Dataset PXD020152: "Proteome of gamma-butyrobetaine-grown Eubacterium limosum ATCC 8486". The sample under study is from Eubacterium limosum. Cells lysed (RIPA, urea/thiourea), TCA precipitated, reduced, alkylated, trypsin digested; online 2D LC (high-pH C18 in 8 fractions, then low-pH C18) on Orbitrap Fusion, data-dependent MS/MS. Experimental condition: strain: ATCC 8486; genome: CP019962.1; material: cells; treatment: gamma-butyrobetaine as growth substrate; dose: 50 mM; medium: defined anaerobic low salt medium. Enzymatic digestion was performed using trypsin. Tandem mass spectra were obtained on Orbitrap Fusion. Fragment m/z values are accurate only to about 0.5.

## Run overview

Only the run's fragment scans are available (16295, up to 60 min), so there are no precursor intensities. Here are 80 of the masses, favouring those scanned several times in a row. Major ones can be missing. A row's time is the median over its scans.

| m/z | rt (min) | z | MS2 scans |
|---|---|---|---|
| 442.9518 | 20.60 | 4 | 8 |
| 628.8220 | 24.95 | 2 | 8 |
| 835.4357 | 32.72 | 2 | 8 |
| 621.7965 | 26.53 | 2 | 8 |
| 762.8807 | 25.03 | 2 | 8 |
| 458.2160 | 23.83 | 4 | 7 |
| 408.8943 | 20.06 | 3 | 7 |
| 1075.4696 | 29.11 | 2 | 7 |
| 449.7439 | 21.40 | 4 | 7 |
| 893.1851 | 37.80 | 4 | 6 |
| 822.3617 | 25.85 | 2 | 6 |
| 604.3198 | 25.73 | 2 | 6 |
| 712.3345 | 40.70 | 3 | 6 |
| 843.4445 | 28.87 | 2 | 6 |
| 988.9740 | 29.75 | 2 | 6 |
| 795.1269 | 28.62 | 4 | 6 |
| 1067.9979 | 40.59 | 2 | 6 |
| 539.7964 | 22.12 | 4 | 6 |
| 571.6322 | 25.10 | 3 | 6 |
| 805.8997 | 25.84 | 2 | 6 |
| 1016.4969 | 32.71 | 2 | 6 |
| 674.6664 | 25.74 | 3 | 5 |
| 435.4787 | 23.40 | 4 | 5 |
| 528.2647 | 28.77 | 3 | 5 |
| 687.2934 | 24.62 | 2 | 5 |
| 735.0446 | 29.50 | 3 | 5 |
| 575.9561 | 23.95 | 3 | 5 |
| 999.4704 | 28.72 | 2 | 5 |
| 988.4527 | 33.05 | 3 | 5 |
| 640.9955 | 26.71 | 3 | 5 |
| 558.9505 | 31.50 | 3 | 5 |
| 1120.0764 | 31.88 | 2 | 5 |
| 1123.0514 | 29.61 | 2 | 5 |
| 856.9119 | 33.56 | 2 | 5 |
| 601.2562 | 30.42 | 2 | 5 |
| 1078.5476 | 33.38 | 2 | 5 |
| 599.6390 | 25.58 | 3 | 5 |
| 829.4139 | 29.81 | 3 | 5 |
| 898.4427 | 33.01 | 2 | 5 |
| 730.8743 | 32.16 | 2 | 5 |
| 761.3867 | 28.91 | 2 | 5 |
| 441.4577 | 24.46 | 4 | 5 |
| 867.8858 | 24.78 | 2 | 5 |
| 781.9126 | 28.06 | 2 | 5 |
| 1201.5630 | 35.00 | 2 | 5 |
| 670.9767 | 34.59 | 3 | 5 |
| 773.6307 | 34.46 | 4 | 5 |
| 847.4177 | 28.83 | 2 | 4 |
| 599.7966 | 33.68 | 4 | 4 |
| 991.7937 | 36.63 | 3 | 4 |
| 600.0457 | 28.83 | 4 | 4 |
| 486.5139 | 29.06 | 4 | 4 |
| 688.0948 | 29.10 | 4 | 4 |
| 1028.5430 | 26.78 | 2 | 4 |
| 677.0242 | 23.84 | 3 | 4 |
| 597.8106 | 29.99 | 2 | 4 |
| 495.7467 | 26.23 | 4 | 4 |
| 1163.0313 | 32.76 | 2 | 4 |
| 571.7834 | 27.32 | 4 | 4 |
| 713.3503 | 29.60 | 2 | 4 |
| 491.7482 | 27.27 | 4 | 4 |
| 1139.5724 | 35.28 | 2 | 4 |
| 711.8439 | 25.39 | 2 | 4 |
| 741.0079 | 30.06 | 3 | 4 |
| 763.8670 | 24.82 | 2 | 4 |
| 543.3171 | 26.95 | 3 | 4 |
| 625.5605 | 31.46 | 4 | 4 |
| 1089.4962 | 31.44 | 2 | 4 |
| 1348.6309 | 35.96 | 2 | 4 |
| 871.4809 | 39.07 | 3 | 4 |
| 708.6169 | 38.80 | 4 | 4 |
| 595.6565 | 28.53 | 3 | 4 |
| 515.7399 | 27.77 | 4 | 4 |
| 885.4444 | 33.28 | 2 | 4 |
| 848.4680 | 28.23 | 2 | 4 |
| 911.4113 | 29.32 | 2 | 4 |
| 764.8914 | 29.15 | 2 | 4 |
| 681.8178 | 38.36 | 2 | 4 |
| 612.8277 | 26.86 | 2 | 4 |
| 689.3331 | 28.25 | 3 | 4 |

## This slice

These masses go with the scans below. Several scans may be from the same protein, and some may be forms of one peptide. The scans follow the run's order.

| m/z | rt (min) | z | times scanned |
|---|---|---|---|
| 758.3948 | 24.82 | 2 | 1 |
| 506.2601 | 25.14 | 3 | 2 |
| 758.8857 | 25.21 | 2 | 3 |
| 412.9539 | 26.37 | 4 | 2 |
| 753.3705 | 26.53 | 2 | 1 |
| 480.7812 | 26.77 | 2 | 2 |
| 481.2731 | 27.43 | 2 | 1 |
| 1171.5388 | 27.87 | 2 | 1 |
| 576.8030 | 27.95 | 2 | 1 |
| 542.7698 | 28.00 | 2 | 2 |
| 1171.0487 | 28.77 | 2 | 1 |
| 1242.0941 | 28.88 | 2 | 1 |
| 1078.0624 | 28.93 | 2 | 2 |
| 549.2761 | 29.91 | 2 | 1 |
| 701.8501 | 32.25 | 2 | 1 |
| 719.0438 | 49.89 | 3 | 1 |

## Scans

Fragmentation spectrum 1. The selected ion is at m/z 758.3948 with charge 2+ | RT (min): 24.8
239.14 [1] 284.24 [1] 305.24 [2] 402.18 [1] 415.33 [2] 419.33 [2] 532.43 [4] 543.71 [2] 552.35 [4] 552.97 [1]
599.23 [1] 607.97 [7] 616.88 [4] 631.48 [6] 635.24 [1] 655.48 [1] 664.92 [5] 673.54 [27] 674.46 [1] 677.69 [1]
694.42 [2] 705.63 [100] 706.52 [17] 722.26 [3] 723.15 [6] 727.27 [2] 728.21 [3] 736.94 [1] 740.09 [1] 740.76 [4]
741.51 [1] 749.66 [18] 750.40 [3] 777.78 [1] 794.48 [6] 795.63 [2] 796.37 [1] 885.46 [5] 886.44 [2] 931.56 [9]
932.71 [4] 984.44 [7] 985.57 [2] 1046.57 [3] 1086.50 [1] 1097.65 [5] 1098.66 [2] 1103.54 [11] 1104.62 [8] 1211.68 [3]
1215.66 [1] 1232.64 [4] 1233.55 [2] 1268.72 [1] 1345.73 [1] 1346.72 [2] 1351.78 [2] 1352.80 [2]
ID: AVLEGDHYVLNGTK (very strong, 99%)
Matched peaks: 305.24: y3+, 419.33: y4+, 532.43: y5+, 631.48: y6+, 794.48: y7+, 931.56: y8+, 1046.57: y9+, 1103.54: y10+, 552.35: y10++, 1232.64: y11+, 616.88: y11++, 673.54: y12++, 723.15: y13++, 722.26: b7+, 885.46: b8+, 984.44: b9+, 1097.65: b10+, 1211.68: b11+, 1268.72: b12+, 607.97: y11-H2O++, 749.66: prec-H2O++, 795.63: y7+ 13C, 886.44: b8+ 13C, 932.71: y8+ 13C, 985.57: b9+ 13C, 1098.66: b10+ 13C, 1104.62: y10+ 13C, 1233.55: y11+ 13C

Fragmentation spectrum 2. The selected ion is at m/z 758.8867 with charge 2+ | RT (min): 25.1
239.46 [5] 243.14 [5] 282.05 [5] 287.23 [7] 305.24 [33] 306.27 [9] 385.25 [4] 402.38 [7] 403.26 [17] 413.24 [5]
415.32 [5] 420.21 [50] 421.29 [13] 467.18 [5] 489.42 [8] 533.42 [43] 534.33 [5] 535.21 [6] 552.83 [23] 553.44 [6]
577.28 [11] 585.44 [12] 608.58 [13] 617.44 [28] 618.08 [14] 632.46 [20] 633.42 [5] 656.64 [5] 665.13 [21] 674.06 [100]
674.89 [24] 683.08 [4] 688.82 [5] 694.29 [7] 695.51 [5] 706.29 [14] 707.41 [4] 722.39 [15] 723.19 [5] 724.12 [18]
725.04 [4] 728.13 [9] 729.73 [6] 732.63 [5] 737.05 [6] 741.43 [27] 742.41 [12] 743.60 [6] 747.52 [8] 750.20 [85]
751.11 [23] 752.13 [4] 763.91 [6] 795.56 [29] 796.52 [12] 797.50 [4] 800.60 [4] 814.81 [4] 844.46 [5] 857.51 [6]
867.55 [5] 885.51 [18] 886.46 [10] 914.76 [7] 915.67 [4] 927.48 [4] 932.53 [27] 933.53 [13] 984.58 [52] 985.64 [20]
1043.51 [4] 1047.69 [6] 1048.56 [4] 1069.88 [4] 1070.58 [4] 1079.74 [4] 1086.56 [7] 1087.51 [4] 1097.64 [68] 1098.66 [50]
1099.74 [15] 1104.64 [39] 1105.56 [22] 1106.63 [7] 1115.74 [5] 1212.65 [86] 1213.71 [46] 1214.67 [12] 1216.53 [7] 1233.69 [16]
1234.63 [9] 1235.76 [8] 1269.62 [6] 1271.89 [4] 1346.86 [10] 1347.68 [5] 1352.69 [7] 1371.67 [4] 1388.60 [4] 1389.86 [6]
Compared with scan 1, this peptide measures about 0.98 Da heavier. The peaks in common include scan 1's b7+, b8+, b9+, b10+, y3+ and y10++.
ID: AVLEGDHYVLN[+0.9840]GTK (very strong, 99%)
Matched peaks: 305.24: y3+, 420.21: y4+, 533.42: y5+, 632.46: y6+, 795.56: y7+, 932.53: y8+, 1047.69: y9+, 1104.64: y10+, 552.83: y10++, 1233.69: y11+, 617.44: y11++, 1346.86: y12+, 674.06: y12++, 413.24: b4+, 585.44: b6+, 722.39: b7+, 885.51: b8+, 984.58: b9+, 1097.64: b10+, 1212.65: b11+, 1269.62: b12+, 287.23: y3-H2O+, 402.38: y4-H2O+, 403.26: y4-NH3+, 1086.56: y10-H2O+, 608.58: y11-H2O++, 665.13: y12-H2O++, 867.55: b8-H2O+, 1079.74: b10-H2O+, 1352.69: b13-H2O+, 385.25: a4+, 857.51: a8+, 750.20: prec-H2O++, 421.29: y4+ 13C, 534.33: y5+ 13C, 633.42: y6+ 13C, 723.19: b7+ 13C, 796.52: y7+ 13C, 886.46: b8+ 13C, 933.53: y8+ 13C, 985.64: b9+ 13C, 1048.56: y9+ 13C, 1098.66: b10+ 13C, 1105.56: y10+ 13C, 1213.71: b11+ 13C, 1234.63: y11+ 13C, 1347.68: y12+ 13C

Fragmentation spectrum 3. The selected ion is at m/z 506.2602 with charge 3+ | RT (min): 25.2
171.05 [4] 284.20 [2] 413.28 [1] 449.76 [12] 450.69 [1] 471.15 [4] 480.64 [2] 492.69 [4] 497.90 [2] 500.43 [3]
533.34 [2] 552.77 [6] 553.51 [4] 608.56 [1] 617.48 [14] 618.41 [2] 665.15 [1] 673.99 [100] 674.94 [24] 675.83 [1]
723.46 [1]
The same neutral mass as scan 2, at another charge and at about the same time. The peaks in common include scan 2's b4+, y5+, y10++, y11++ and y12++.
ID: AVLEGDHYVLN[+0.9840]GTK (strong, 85%)
Matched peaks: 533.34: y5+, 552.77: y10++, 617.48: y11++, 673.99: y12++, 449.76: y12+++, 171.05: b2+, 284.20: b3+, 413.28: b4+, 492.69: b9++, 500.43: prec-H2O+++

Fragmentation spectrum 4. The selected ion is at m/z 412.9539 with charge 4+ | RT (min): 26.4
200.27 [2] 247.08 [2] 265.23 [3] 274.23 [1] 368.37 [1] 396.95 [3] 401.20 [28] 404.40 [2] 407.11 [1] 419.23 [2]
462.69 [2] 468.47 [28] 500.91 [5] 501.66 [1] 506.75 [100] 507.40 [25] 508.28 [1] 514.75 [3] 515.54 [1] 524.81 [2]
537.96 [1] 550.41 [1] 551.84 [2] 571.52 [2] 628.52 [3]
ID: MDFNLSKEHQMLR (very strong, 99%)
Matched peaks: 514.75: y8++, 628.52: y10++, 468.47: y11+++, 506.75: y12+++, 401.20: y3-H2O+

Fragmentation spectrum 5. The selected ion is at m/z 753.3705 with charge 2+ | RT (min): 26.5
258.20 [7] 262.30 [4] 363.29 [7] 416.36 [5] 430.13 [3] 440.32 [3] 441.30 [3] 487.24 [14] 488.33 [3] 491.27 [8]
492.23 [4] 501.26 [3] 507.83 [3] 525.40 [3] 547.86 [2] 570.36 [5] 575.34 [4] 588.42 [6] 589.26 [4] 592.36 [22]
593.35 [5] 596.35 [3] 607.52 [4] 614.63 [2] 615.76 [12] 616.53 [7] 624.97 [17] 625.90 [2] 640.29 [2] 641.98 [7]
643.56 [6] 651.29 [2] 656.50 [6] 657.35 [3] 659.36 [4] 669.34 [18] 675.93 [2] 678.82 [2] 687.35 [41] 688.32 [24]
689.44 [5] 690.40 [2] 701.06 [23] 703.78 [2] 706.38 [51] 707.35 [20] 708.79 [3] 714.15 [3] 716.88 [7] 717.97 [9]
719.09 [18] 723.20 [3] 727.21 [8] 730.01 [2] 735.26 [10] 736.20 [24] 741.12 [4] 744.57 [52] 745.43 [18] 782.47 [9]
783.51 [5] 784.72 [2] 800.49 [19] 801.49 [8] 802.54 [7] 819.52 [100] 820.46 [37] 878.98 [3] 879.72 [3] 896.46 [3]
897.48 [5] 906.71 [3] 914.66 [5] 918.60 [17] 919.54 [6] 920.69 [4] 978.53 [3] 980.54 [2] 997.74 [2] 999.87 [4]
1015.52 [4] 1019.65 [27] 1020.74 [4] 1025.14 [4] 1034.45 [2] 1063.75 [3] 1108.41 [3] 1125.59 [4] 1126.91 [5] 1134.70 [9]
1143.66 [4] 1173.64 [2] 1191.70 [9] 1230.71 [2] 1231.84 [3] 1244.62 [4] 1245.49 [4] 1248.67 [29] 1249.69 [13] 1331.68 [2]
ID: AWGGDTVLNTQTSR (very strong, 99%)
Matched peaks: 262.30: y2+, 363.29: y3+, 491.27: y4+, 592.36: y5+, 706.38: y6+, 819.52: y7+, 918.60: y8+, 1019.65: y9+, 1134.70: y10+, 1191.70: y11+, 1248.67: y12+, 624.97: y12++, 717.97: y13++, 258.20: b2+, 487.24: b5+, 588.42: b6+, 687.35: b7+, 800.49: b8+, 1015.52: b10+, 1143.66: b11+, 1244.62: b12+, 1331.68: b13+, 575.34: y5-NH3+, 1173.64: y11-H2O+, 1230.71: y12-H2O+, 570.36: b6-H2O+, 669.34: b7-H2O+, 782.47: b8-H2O+, 896.46: b9-H2O+, 897.48: b9-NH3+, 1125.59: b11-H2O+, 659.36: a7+, 744.57: prec-H2O++, 488.33: b5+ 13C, 593.35: y5+ 13C, 688.32: b7+ 13C, 707.35: y6+ 13C, 783.51: b8-H2O+ 13C, 820.46: y7+ 13C, 919.54: y8+ 13C, 1020.74: y9+ 13C, 1245.49: b12+ 13C, 1249.69: y12+ 13C

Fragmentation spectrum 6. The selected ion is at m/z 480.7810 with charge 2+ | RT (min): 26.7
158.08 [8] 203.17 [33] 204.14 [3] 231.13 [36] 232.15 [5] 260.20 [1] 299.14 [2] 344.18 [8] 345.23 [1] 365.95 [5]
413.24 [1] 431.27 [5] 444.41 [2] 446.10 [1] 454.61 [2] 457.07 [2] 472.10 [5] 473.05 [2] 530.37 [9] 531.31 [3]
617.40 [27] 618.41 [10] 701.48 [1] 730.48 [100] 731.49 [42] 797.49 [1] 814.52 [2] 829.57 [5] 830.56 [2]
ID: MVISGNVLK (very strong, 99%)
Matched peaks: 260.20: y2+, 530.37: y5+, 617.40: y6+, 730.48: y7+, 365.95: y7++, 829.57: y8+, 231.13: b2+, 344.18: b3+, 431.27: b4+, 814.52: b8+, 413.24: b4-H2O+, 797.49: b8-NH3+, 203.17: a2+, 531.31: y5+ 13C, 618.41: y6+ 13C, 731.49: y7+ 13C, 830.56: y8+ 13C

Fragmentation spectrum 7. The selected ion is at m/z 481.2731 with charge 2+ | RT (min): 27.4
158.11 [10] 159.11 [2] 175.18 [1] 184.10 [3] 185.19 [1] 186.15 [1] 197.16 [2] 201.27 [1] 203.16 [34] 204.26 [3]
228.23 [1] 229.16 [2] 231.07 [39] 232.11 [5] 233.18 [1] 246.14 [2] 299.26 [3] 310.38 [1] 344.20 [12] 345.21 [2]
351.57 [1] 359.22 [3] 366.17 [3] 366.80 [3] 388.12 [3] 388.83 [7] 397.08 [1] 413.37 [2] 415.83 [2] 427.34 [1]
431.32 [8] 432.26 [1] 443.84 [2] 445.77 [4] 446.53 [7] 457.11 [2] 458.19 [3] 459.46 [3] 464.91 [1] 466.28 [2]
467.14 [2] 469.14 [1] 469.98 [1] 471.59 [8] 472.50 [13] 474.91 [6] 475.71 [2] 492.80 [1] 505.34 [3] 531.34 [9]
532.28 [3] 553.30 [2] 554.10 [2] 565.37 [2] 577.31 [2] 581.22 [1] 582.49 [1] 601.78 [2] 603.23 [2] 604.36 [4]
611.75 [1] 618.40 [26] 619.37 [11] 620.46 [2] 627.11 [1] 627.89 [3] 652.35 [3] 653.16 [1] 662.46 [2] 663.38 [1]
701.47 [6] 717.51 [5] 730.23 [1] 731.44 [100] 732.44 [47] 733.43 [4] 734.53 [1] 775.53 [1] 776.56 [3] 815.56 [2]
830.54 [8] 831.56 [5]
Compared with scan 6, the neutral mass is about 0.98 Da heavier. Shared peaks include scan 6's b2+, b3+ and b4+.
ID: MVISGN[+0.9840]VLK (very strong, 98%)
Matched peaks: 359.22: y3+, 531.34: y5+, 618.40: y6+, 731.44: y7+, 830.54: y8+, 231.07: b2+, 344.20: b3+, 431.32: b4+, 203.16: a2+, 472.50: prec-H2O++, 432.26: b4+ 13C, 532.28: y5+ 13C, 619.37: y6+ 13C, 732.44: y7+ 13C, 831.56: y8+ 13C

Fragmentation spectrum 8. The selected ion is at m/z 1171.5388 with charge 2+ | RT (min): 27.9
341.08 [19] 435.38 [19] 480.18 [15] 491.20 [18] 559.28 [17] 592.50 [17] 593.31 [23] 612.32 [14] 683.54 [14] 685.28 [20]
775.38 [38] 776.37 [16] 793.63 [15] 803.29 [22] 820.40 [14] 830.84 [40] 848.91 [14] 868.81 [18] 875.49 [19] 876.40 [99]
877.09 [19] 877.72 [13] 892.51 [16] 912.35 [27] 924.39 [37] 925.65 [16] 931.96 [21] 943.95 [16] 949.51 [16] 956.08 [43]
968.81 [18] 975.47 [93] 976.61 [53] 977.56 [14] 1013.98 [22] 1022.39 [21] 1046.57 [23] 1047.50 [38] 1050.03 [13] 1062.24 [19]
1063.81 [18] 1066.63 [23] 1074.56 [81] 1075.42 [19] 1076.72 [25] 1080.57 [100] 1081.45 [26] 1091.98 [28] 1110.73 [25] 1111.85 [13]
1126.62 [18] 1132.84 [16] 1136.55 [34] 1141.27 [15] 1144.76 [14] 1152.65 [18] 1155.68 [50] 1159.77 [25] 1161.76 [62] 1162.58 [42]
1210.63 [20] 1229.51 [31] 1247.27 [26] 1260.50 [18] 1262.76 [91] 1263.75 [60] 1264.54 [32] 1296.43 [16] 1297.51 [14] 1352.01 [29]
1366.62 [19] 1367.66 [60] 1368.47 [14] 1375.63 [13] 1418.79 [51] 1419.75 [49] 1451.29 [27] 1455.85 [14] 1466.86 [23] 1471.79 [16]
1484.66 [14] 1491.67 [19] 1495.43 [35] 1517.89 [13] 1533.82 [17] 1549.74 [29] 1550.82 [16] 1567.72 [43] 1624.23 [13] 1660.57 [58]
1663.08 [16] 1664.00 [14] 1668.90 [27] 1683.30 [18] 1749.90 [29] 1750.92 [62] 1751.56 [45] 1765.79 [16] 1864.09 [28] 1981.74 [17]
ID: C[+57.0215]VGYISEDGVTN[+0.9840]AVTTDSEPVK (strong, 95%)
Matched peaks: 559.28: y5+, 775.38: y7+, 876.40: y8+, 975.47: y9+, 1046.57: y10+, 1161.76: y11+, 1262.76: y12+, 1418.79: y14+, 1533.82: y15+, 1749.90: y17+, 875.49: y17++, 931.96: y18++, 480.18: b4+, 593.31: b5+, 924.39: b8+, 1080.57: b10+, 1296.43: b12+, 1367.66: b13+, 1466.86: b14+, 1567.72: b15+, 1668.90: b16+, 1549.74: b15-H2O+, 1765.79: b17-H2O+, 1981.74: b19-H2O+, 776.37: y7+ 13C, 976.61: y9+ 13C, 1081.45: b10+ 13C, 1263.75: y12+ 13C, 1297.51: b12+ 13C, 1368.47: b13+ 13C, 1419.75: y14+ 13C, 1550.82: b15-H2O+ 13C

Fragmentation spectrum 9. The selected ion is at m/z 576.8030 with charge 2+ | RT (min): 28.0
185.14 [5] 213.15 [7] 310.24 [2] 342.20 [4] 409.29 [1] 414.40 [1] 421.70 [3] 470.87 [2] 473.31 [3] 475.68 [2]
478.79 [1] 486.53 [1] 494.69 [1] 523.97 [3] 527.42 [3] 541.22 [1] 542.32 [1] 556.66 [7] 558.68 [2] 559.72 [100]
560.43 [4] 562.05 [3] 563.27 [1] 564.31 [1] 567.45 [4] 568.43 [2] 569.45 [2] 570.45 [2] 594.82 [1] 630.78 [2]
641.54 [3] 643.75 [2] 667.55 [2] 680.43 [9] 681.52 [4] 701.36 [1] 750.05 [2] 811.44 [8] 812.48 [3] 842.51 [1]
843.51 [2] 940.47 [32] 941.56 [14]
ID: VIEMGDVVYK (very strong, 99%)
Matched peaks: 310.24: y2+, 409.29: y3+, 680.43: y6+, 811.44: y7+, 940.47: y8+, 527.42: y9++, 213.15: b2+, 342.20: b3+, 473.31: b4+, 843.51: b8+, 185.14: a2+, 681.52: y6+ 13C, 812.48: y7+ 13C, 941.56: y8+ 13C

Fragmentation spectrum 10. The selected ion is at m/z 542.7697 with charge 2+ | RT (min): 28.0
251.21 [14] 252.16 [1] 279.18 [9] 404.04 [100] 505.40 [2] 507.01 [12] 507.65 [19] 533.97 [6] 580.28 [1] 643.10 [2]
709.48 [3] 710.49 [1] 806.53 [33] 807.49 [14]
ID: DYPGFSIGTK (strong, 90%)
Matched peaks: 505.40: y5+, 709.48: y7+, 806.53: y8+, 404.04: y8++, 279.18: b2+, 580.28: b5+, 251.21: a2+, 533.97: prec-H2O++, 710.49: y7+ 13C, 807.49: y8+ 13C

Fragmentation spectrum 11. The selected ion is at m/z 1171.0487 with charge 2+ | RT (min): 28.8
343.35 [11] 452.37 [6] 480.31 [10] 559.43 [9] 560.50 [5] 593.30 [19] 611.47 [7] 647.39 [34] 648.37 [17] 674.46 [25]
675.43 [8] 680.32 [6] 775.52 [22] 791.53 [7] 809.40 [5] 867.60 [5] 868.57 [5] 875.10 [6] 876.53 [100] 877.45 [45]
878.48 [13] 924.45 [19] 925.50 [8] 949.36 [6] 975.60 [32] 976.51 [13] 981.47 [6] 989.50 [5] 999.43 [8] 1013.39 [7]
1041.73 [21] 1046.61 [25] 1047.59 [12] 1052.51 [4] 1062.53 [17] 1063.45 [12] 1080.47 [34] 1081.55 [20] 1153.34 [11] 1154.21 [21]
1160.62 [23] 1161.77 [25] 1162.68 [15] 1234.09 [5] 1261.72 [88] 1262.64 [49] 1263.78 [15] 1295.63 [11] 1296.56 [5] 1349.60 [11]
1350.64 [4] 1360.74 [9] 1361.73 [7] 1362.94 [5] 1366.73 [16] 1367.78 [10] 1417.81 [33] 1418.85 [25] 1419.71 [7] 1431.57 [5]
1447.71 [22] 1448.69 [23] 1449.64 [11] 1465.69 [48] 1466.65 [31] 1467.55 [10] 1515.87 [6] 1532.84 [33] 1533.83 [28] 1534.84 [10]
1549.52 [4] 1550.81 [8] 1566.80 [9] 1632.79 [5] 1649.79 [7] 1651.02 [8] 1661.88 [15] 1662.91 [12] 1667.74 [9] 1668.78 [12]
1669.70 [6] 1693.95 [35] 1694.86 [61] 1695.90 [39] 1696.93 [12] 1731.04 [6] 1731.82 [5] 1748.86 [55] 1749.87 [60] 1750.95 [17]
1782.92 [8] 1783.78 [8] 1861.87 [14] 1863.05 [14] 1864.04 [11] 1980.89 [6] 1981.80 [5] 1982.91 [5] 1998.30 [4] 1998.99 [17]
Relative to scan 8, this peptide measures about 0.98 Da lighter. Shared peaks include that scan's b8+, b10+, y5+, y7+, y8+, y9+, y10+ and y17++.
ID: C[+57.0215]VGYISEDGVTNAVTTDSEPVK (very strong, 99%)
Matched peaks: 343.35: y3+, 559.43: y5+, 674.46: y6+, 775.52: y7+, 876.53: y8+, 975.60: y9+, 1046.61: y10+, 1160.62: y11+, 1261.72: y12+, 1360.74: y13+, 1417.81: y14+, 1532.84: y15+, 1661.88: y16+, 1748.86: y17+, 875.10: y17++, 1861.87: y18+, 1041.73: y20++, 480.31: b4+, 593.30: b5+, 680.32: b6+, 809.40: b7+, 924.45: b8+, 981.47: b9+, 1080.47: b10+, 1295.63: b12+, 1366.73: b13+, 1465.69: b14+, 1566.80: b15+, 1667.74: b16+, 1782.92: b17+, 1998.99: b19+, 1515.87: y15-NH3+, 1731.04: y17-H2O+, 791.53: b7-H2O+, 1062.53: b10-H2O+, 1349.60: b13-NH3+, 1447.71: b14-H2O+, 1448.69: b14-NH3+, 1649.79: b16-H2O+, 1980.89: b19-H2O+, 452.37: a4+, 1052.51: a10+, 675.43: y6+ 13C, 877.45: y8+ 13C, 925.50: b8+ 13C, 976.51: y9+ 13C, 1047.59: y10+ 13C, 1063.45: b10-H2O+ 13C, 1081.55: b10+ 13C, 1262.64: y12+ 13C, 1296.56: b12+ 13C, 1350.64: b13-NH3+ 13C, 1361.73: y13+ 13C, 1367.78: b13+ 13C, 1418.85: y14+ 13C, 1449.64: b14-NH3+ 13C, 1466.65: b14+ 13C, 1533.83: y15+ 13C, 1662.91: y16+ 13C, 1749.87: y17+ 13C, 1783.78: b17+ 13C, 1863.05: y18+ 13C, 1981.80: b19-H2O+ 13C

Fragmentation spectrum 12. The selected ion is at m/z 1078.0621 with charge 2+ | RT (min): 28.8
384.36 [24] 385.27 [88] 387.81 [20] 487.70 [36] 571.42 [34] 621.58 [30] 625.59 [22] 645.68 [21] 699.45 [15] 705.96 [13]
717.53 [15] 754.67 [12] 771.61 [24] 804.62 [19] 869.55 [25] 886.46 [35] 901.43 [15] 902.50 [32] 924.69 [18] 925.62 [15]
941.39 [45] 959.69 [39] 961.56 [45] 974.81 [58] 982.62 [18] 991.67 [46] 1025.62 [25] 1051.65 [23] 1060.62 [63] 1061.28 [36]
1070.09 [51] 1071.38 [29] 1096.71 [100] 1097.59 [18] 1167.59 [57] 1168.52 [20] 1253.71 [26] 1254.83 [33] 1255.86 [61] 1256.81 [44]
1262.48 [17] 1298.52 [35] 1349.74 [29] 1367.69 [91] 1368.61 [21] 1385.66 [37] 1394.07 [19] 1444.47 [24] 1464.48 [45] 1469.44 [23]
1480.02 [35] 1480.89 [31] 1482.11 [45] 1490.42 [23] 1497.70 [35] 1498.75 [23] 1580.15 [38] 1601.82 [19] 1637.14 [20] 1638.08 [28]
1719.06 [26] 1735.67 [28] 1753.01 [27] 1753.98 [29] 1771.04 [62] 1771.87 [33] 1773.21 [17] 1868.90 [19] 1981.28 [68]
ID: VC[+57.0215]GTTGVILSAHTSLGTDPIR (very strong, 99%)
Matched peaks: 385.27: y3+, 771.61: y7+, 959.69: y9+, 1096.71: y10+, 1167.59: y11+, 1254.83: y12+, 1367.69: y13+, 1480.89: y14+, 1580.15: y15+, 1637.14: y16+, 869.55: y17++, 901.43: b9+, 1497.70: b15+, 1771.04: b18+, 1981.28: b20+, 754.67: y7-NH3+, 1349.74: y13-H2O+, 1638.08: b17-H2O+, 1753.01: b18-H2O+, 1097.59: y10+ 13C, 1168.52: y11+ 13C, 1368.61: y13+ 13C, 1498.75: b15+ 13C, 1753.98: b18-H2O+ 13C, 1771.87: b18+ 13C

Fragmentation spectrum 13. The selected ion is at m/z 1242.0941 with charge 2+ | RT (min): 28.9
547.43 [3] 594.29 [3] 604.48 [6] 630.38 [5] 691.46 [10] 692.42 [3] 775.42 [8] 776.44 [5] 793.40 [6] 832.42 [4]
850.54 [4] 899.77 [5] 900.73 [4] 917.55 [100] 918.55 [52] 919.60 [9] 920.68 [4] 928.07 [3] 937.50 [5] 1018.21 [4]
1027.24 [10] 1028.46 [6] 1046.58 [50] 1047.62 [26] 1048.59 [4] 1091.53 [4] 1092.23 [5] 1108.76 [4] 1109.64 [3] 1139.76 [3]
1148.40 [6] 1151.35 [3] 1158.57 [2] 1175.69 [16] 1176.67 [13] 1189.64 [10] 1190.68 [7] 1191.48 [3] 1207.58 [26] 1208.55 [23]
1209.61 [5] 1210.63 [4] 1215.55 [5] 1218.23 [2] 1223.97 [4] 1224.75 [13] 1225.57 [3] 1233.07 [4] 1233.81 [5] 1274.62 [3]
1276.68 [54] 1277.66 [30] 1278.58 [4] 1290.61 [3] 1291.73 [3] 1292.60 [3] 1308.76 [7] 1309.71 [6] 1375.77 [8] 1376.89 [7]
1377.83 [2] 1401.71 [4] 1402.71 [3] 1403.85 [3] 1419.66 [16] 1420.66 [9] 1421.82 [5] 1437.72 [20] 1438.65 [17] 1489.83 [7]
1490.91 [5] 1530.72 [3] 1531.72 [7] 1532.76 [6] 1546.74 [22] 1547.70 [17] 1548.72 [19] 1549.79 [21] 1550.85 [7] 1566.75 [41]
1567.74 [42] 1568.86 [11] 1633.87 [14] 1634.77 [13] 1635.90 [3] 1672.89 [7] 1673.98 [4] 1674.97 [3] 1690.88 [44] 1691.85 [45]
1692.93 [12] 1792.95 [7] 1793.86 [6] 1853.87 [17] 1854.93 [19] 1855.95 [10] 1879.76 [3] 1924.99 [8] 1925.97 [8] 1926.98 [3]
ID: TSLEQAYGSGNVTEEPESGSLSIK (very strong, 99%)
Matched peaks: 547.43: y5+, 604.48: y6+, 691.46: y7+, 917.55: y9+, 1046.58: y10+, 1175.69: y11+, 1276.68: y12+, 1375.77: y13+, 1489.83: y14+, 1546.74: y15+, 1633.87: y16+, 1690.88: y17+, 1853.87: y18+, 1924.99: y19+, 1027.24: y20++, 630.38: b6+, 793.40: b7+, 850.54: b8+, 937.50: b9+, 1207.58: b12+, 1308.76: b13+, 1437.72: b14+, 1566.75: b15+, 1792.95: b17+, 1879.76: b18+, 1158.57: y11-NH3+, 1672.89: y17-H2O+, 775.42: b7-H2O+, 832.42: b8-H2O+, 1091.53: b11-NH3+, 1189.64: b12-H2O+, 1290.61: b13-H2O+, 1291.73: b13-NH3+, 1419.66: b14-H2O+, 1548.72: b15-H2O+, 1549.79: b15-NH3+, 692.42: y7+ 13C, 918.55: y9+ 13C, 1047.62: y10+ 13C, 1176.67: y11+ 13C, 1208.55: b12+ 13C, 1277.66: y12+ 13C, 1292.60: b13-NH3+ 13C, 1309.71: b13+ 13C, 1376.89: y13+ 13C, 1438.65: b14+ 13C, 1490.91: y14+ 13C, 1547.70: y15+ 13C, 1550.85: b15-NH3+ 13C, 1567.74: b15+ 13C, 1634.77: y16+ 13C, 1673.98: y17-H2O+ 13C, 1691.85: y17+ 13C, 1793.86: b17+ 13C, 1854.93: y18+ 13C, 1925.97: y19+ 13C

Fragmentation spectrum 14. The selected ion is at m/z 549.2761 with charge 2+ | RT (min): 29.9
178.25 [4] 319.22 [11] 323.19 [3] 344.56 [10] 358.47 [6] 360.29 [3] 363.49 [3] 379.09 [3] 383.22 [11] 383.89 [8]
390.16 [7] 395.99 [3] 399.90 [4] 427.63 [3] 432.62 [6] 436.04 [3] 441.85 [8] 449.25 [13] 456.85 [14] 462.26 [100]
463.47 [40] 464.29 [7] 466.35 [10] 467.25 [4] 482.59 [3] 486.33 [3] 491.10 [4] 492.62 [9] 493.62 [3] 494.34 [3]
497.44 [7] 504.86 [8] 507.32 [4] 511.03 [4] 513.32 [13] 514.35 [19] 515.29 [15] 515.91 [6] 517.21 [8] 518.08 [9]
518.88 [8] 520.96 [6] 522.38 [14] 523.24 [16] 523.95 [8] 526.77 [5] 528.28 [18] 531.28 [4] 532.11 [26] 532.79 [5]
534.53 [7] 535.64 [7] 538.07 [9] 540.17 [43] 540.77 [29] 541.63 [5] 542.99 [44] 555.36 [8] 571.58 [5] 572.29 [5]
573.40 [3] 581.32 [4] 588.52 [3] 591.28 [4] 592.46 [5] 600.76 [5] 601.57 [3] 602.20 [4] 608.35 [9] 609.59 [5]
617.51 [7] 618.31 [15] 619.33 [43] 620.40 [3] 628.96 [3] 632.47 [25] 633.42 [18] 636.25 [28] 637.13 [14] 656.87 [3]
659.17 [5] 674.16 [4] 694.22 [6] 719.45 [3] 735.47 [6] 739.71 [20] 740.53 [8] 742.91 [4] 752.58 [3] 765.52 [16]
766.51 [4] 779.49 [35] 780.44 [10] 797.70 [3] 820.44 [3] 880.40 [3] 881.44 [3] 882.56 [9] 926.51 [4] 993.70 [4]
ID: NGFM[+15.9949]GIPFAK (very strong, 99%)
Matched peaks: 462.26: y4+, 632.47: y6+, 779.49: y7+, 926.51: y8+, 319.22: b3+, 466.35: b4+, 523.24: b5+, 636.25: b6+, 880.40: b8+, 449.25: b4-NH3+, 618.31: b6-H2O+, 619.33: b6-NH3+, 608.35: a6+, 540.17: prec-H2O++, 467.25: b4+ 13C, 620.40: b6-NH3+ 13C, 637.13: b6+ 13C, 780.44: y7+ 13C

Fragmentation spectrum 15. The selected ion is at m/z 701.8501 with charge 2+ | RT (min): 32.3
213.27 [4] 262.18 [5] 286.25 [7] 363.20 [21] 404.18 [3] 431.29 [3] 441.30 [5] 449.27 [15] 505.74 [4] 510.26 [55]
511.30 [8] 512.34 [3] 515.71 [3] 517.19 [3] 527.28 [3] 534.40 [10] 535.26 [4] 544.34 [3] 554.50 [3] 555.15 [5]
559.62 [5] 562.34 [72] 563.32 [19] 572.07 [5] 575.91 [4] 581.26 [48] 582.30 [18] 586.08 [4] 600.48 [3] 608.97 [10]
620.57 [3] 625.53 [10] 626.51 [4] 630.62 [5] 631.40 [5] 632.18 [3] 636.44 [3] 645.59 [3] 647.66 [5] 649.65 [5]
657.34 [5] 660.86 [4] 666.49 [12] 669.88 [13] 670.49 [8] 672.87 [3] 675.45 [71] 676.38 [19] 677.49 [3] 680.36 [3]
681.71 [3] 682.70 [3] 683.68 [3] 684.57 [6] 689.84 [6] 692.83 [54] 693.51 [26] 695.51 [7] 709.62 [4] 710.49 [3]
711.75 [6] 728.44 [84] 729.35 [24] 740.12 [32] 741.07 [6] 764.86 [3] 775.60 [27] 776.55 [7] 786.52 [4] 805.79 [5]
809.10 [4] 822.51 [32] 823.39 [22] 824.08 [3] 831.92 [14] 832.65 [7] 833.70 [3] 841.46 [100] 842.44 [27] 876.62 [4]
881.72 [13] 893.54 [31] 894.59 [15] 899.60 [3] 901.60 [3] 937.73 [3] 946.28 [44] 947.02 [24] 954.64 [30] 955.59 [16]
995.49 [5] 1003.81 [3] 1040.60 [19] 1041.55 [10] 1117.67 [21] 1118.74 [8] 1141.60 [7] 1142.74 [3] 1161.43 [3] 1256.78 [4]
ID: ADVYIIFAM[+15.9949]TDK (very strong, 99%)
Matched peaks: 262.18: y2+, 363.20: y3+, 510.26: y4+, 581.26: y5+, 728.44: y6+, 841.46: y7+, 954.64: y8+, 1117.67: y9+, 608.97: y10++, 666.49: y11++, 286.25: b3+, 449.27: b4+, 562.34: b5+, 675.45: b6+, 822.51: b7+, 893.54: b8+, 1040.60: b9+, 1141.60: b10+, 1256.78: b11+, 431.29: b4-H2O+, 544.34: b5-H2O+, 534.40: a5+, 692.83: prec-H2O++, 511.30: y4+ 13C, 582.30: y5+ 13C, 676.38: b6+ 13C, 729.35: y6+ 13C, 823.39: b7+ 13C, 842.44: y7+ 13C, 894.59: b8+ 13C, 955.59: y8+ 13C, 1041.55: b9+ 13C, 1118.74: y9+ 13C, 1142.74: b10+ 13C

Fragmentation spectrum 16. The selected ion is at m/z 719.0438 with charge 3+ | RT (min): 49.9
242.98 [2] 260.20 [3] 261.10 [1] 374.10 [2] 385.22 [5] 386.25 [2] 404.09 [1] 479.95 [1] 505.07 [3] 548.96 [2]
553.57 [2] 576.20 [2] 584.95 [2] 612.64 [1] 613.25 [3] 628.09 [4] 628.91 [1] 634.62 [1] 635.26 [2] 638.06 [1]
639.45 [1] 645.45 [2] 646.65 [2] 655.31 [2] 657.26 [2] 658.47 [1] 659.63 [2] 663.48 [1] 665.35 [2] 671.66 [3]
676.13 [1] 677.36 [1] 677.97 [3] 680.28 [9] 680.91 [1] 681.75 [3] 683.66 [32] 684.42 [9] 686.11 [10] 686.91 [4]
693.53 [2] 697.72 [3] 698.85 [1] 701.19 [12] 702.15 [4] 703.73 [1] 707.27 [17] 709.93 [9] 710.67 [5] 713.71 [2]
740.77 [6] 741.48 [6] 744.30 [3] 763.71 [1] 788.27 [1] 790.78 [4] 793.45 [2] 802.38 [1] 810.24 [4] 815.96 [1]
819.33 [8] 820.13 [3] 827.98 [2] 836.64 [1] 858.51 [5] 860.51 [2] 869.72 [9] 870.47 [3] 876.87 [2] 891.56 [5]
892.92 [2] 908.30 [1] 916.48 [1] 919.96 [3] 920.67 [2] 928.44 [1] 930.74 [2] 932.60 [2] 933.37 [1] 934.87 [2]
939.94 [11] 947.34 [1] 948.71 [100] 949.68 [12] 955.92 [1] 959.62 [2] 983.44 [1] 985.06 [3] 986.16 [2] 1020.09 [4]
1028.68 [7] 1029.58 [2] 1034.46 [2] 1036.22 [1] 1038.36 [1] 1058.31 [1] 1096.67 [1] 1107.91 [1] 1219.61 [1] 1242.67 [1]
The same neutral mass as scan 12, in a different charge state, but 21 min later. The peaks in common include that scan's y3+, y9+ and y17++.
ID: VC[+57.0215]GTTGVILSAHTSLGTDPIR (very strong, 99%)
Matched peaks: 385.22: y3+, 858.51: y8+, 959.62: y9+, 548.96: y10++, 628.09: y12++, 869.72: y17++, 919.96: y18++, 948.71: y19++, 1028.68: y20++, 686.11: y20+++, 260.20: b2+, 576.20: b6+, 680.28: y20-H2O+++, 657.26: b7-H2O+, 819.33: y16++ or b17-H2O++, 939.94: y19-H2O++ or y19-NH3++

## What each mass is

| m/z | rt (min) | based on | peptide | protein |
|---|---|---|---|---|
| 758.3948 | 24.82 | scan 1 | AVLEGDHYVLNGTK | Acyl-CoA dehydrogenase (A0AAC9W1U1) |
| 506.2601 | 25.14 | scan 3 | AVLEGDHYVLN[+0.9840]GTK | Acyl-CoA dehydrogenase (A0AAC9W1U1) |
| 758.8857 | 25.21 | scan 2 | AVLEGDHYVLN[+0.9840]GTK | Acyl-CoA dehydrogenase (A0AAC9W1U1) |
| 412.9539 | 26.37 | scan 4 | MDFNLSKEHQMLR | Acyl-CoA dehydrogenase (A0AAC9W1U1) |
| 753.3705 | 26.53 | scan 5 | AWGGDTVLNTQTSR | Phage tail protein (A0AAC9QY15) |
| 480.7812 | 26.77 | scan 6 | MVISGNVLK | Acyl-CoA dehydrogenase (A0AAC9W1U1) |
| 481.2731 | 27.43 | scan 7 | MVISGN[+0.9840]VLK | Acyl-CoA dehydrogenase (A0AAC9W1U1) |
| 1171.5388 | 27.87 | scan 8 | C[+57.0215]VGYISEDGVTN[+0.9840]AVTTDSEPVK | Phage tail protein (A0AAC9QY15) |
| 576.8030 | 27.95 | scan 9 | VIEMGDVVYK | Phage tail protein (A0AAC9QY15) |
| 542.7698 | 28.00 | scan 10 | DYPGFSIGTK | Acyl-CoA dehydrogenase (A0AAC9W1U1) |
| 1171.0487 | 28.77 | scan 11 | C[+57.0215]VGYISEDGVTNAVTTDSEPVK | Phage tail protein (A0AAC9QY15) |
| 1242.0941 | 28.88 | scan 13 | TSLEQAYGSGNVTEEPESGSLSIK | Phage tail protein (A0AAC9QY15) |
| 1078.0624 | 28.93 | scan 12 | VC[+57.0215]GTTGVILSAHTSLGTDPIR | Acyl-CoA dehydrogenase (A0AAC9W1U1) |
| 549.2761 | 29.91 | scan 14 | NGFM[+15.9949]GIPFAK | Acyl-CoA dehydrogenase (A0AAC9W1U1) |
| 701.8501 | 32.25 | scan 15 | ADVYIIFAM[+15.9949]TDK | Acyl-CoA dehydrogenase (A0AAC9W1U1) |
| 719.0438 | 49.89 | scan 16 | VC[+57.0215]GTTGVILSAHTSLGTDPIR | Acyl-CoA dehydrogenase (A0AAC9W1U1) |

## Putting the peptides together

- Scans 1, 2, 3, 4, 6, 7, 10, 12, 14, 15 and 16: 7 peptides of Acyl-CoA dehydrogenase (B2M23_01180, A0AAC9W1U1). These scans cover residues 1-13, 48-57, 79-99, 141-154, 163-174, 189-198 and 371-379 of its 379 residues.
- Scans 5, 8, 9, 11 and 13: 4 peptides of Phage tail protein (B2M23_11365, A0AAC9QY15). These scans cover residues 42-77, 91-114 and 146-155 of its 185 residues.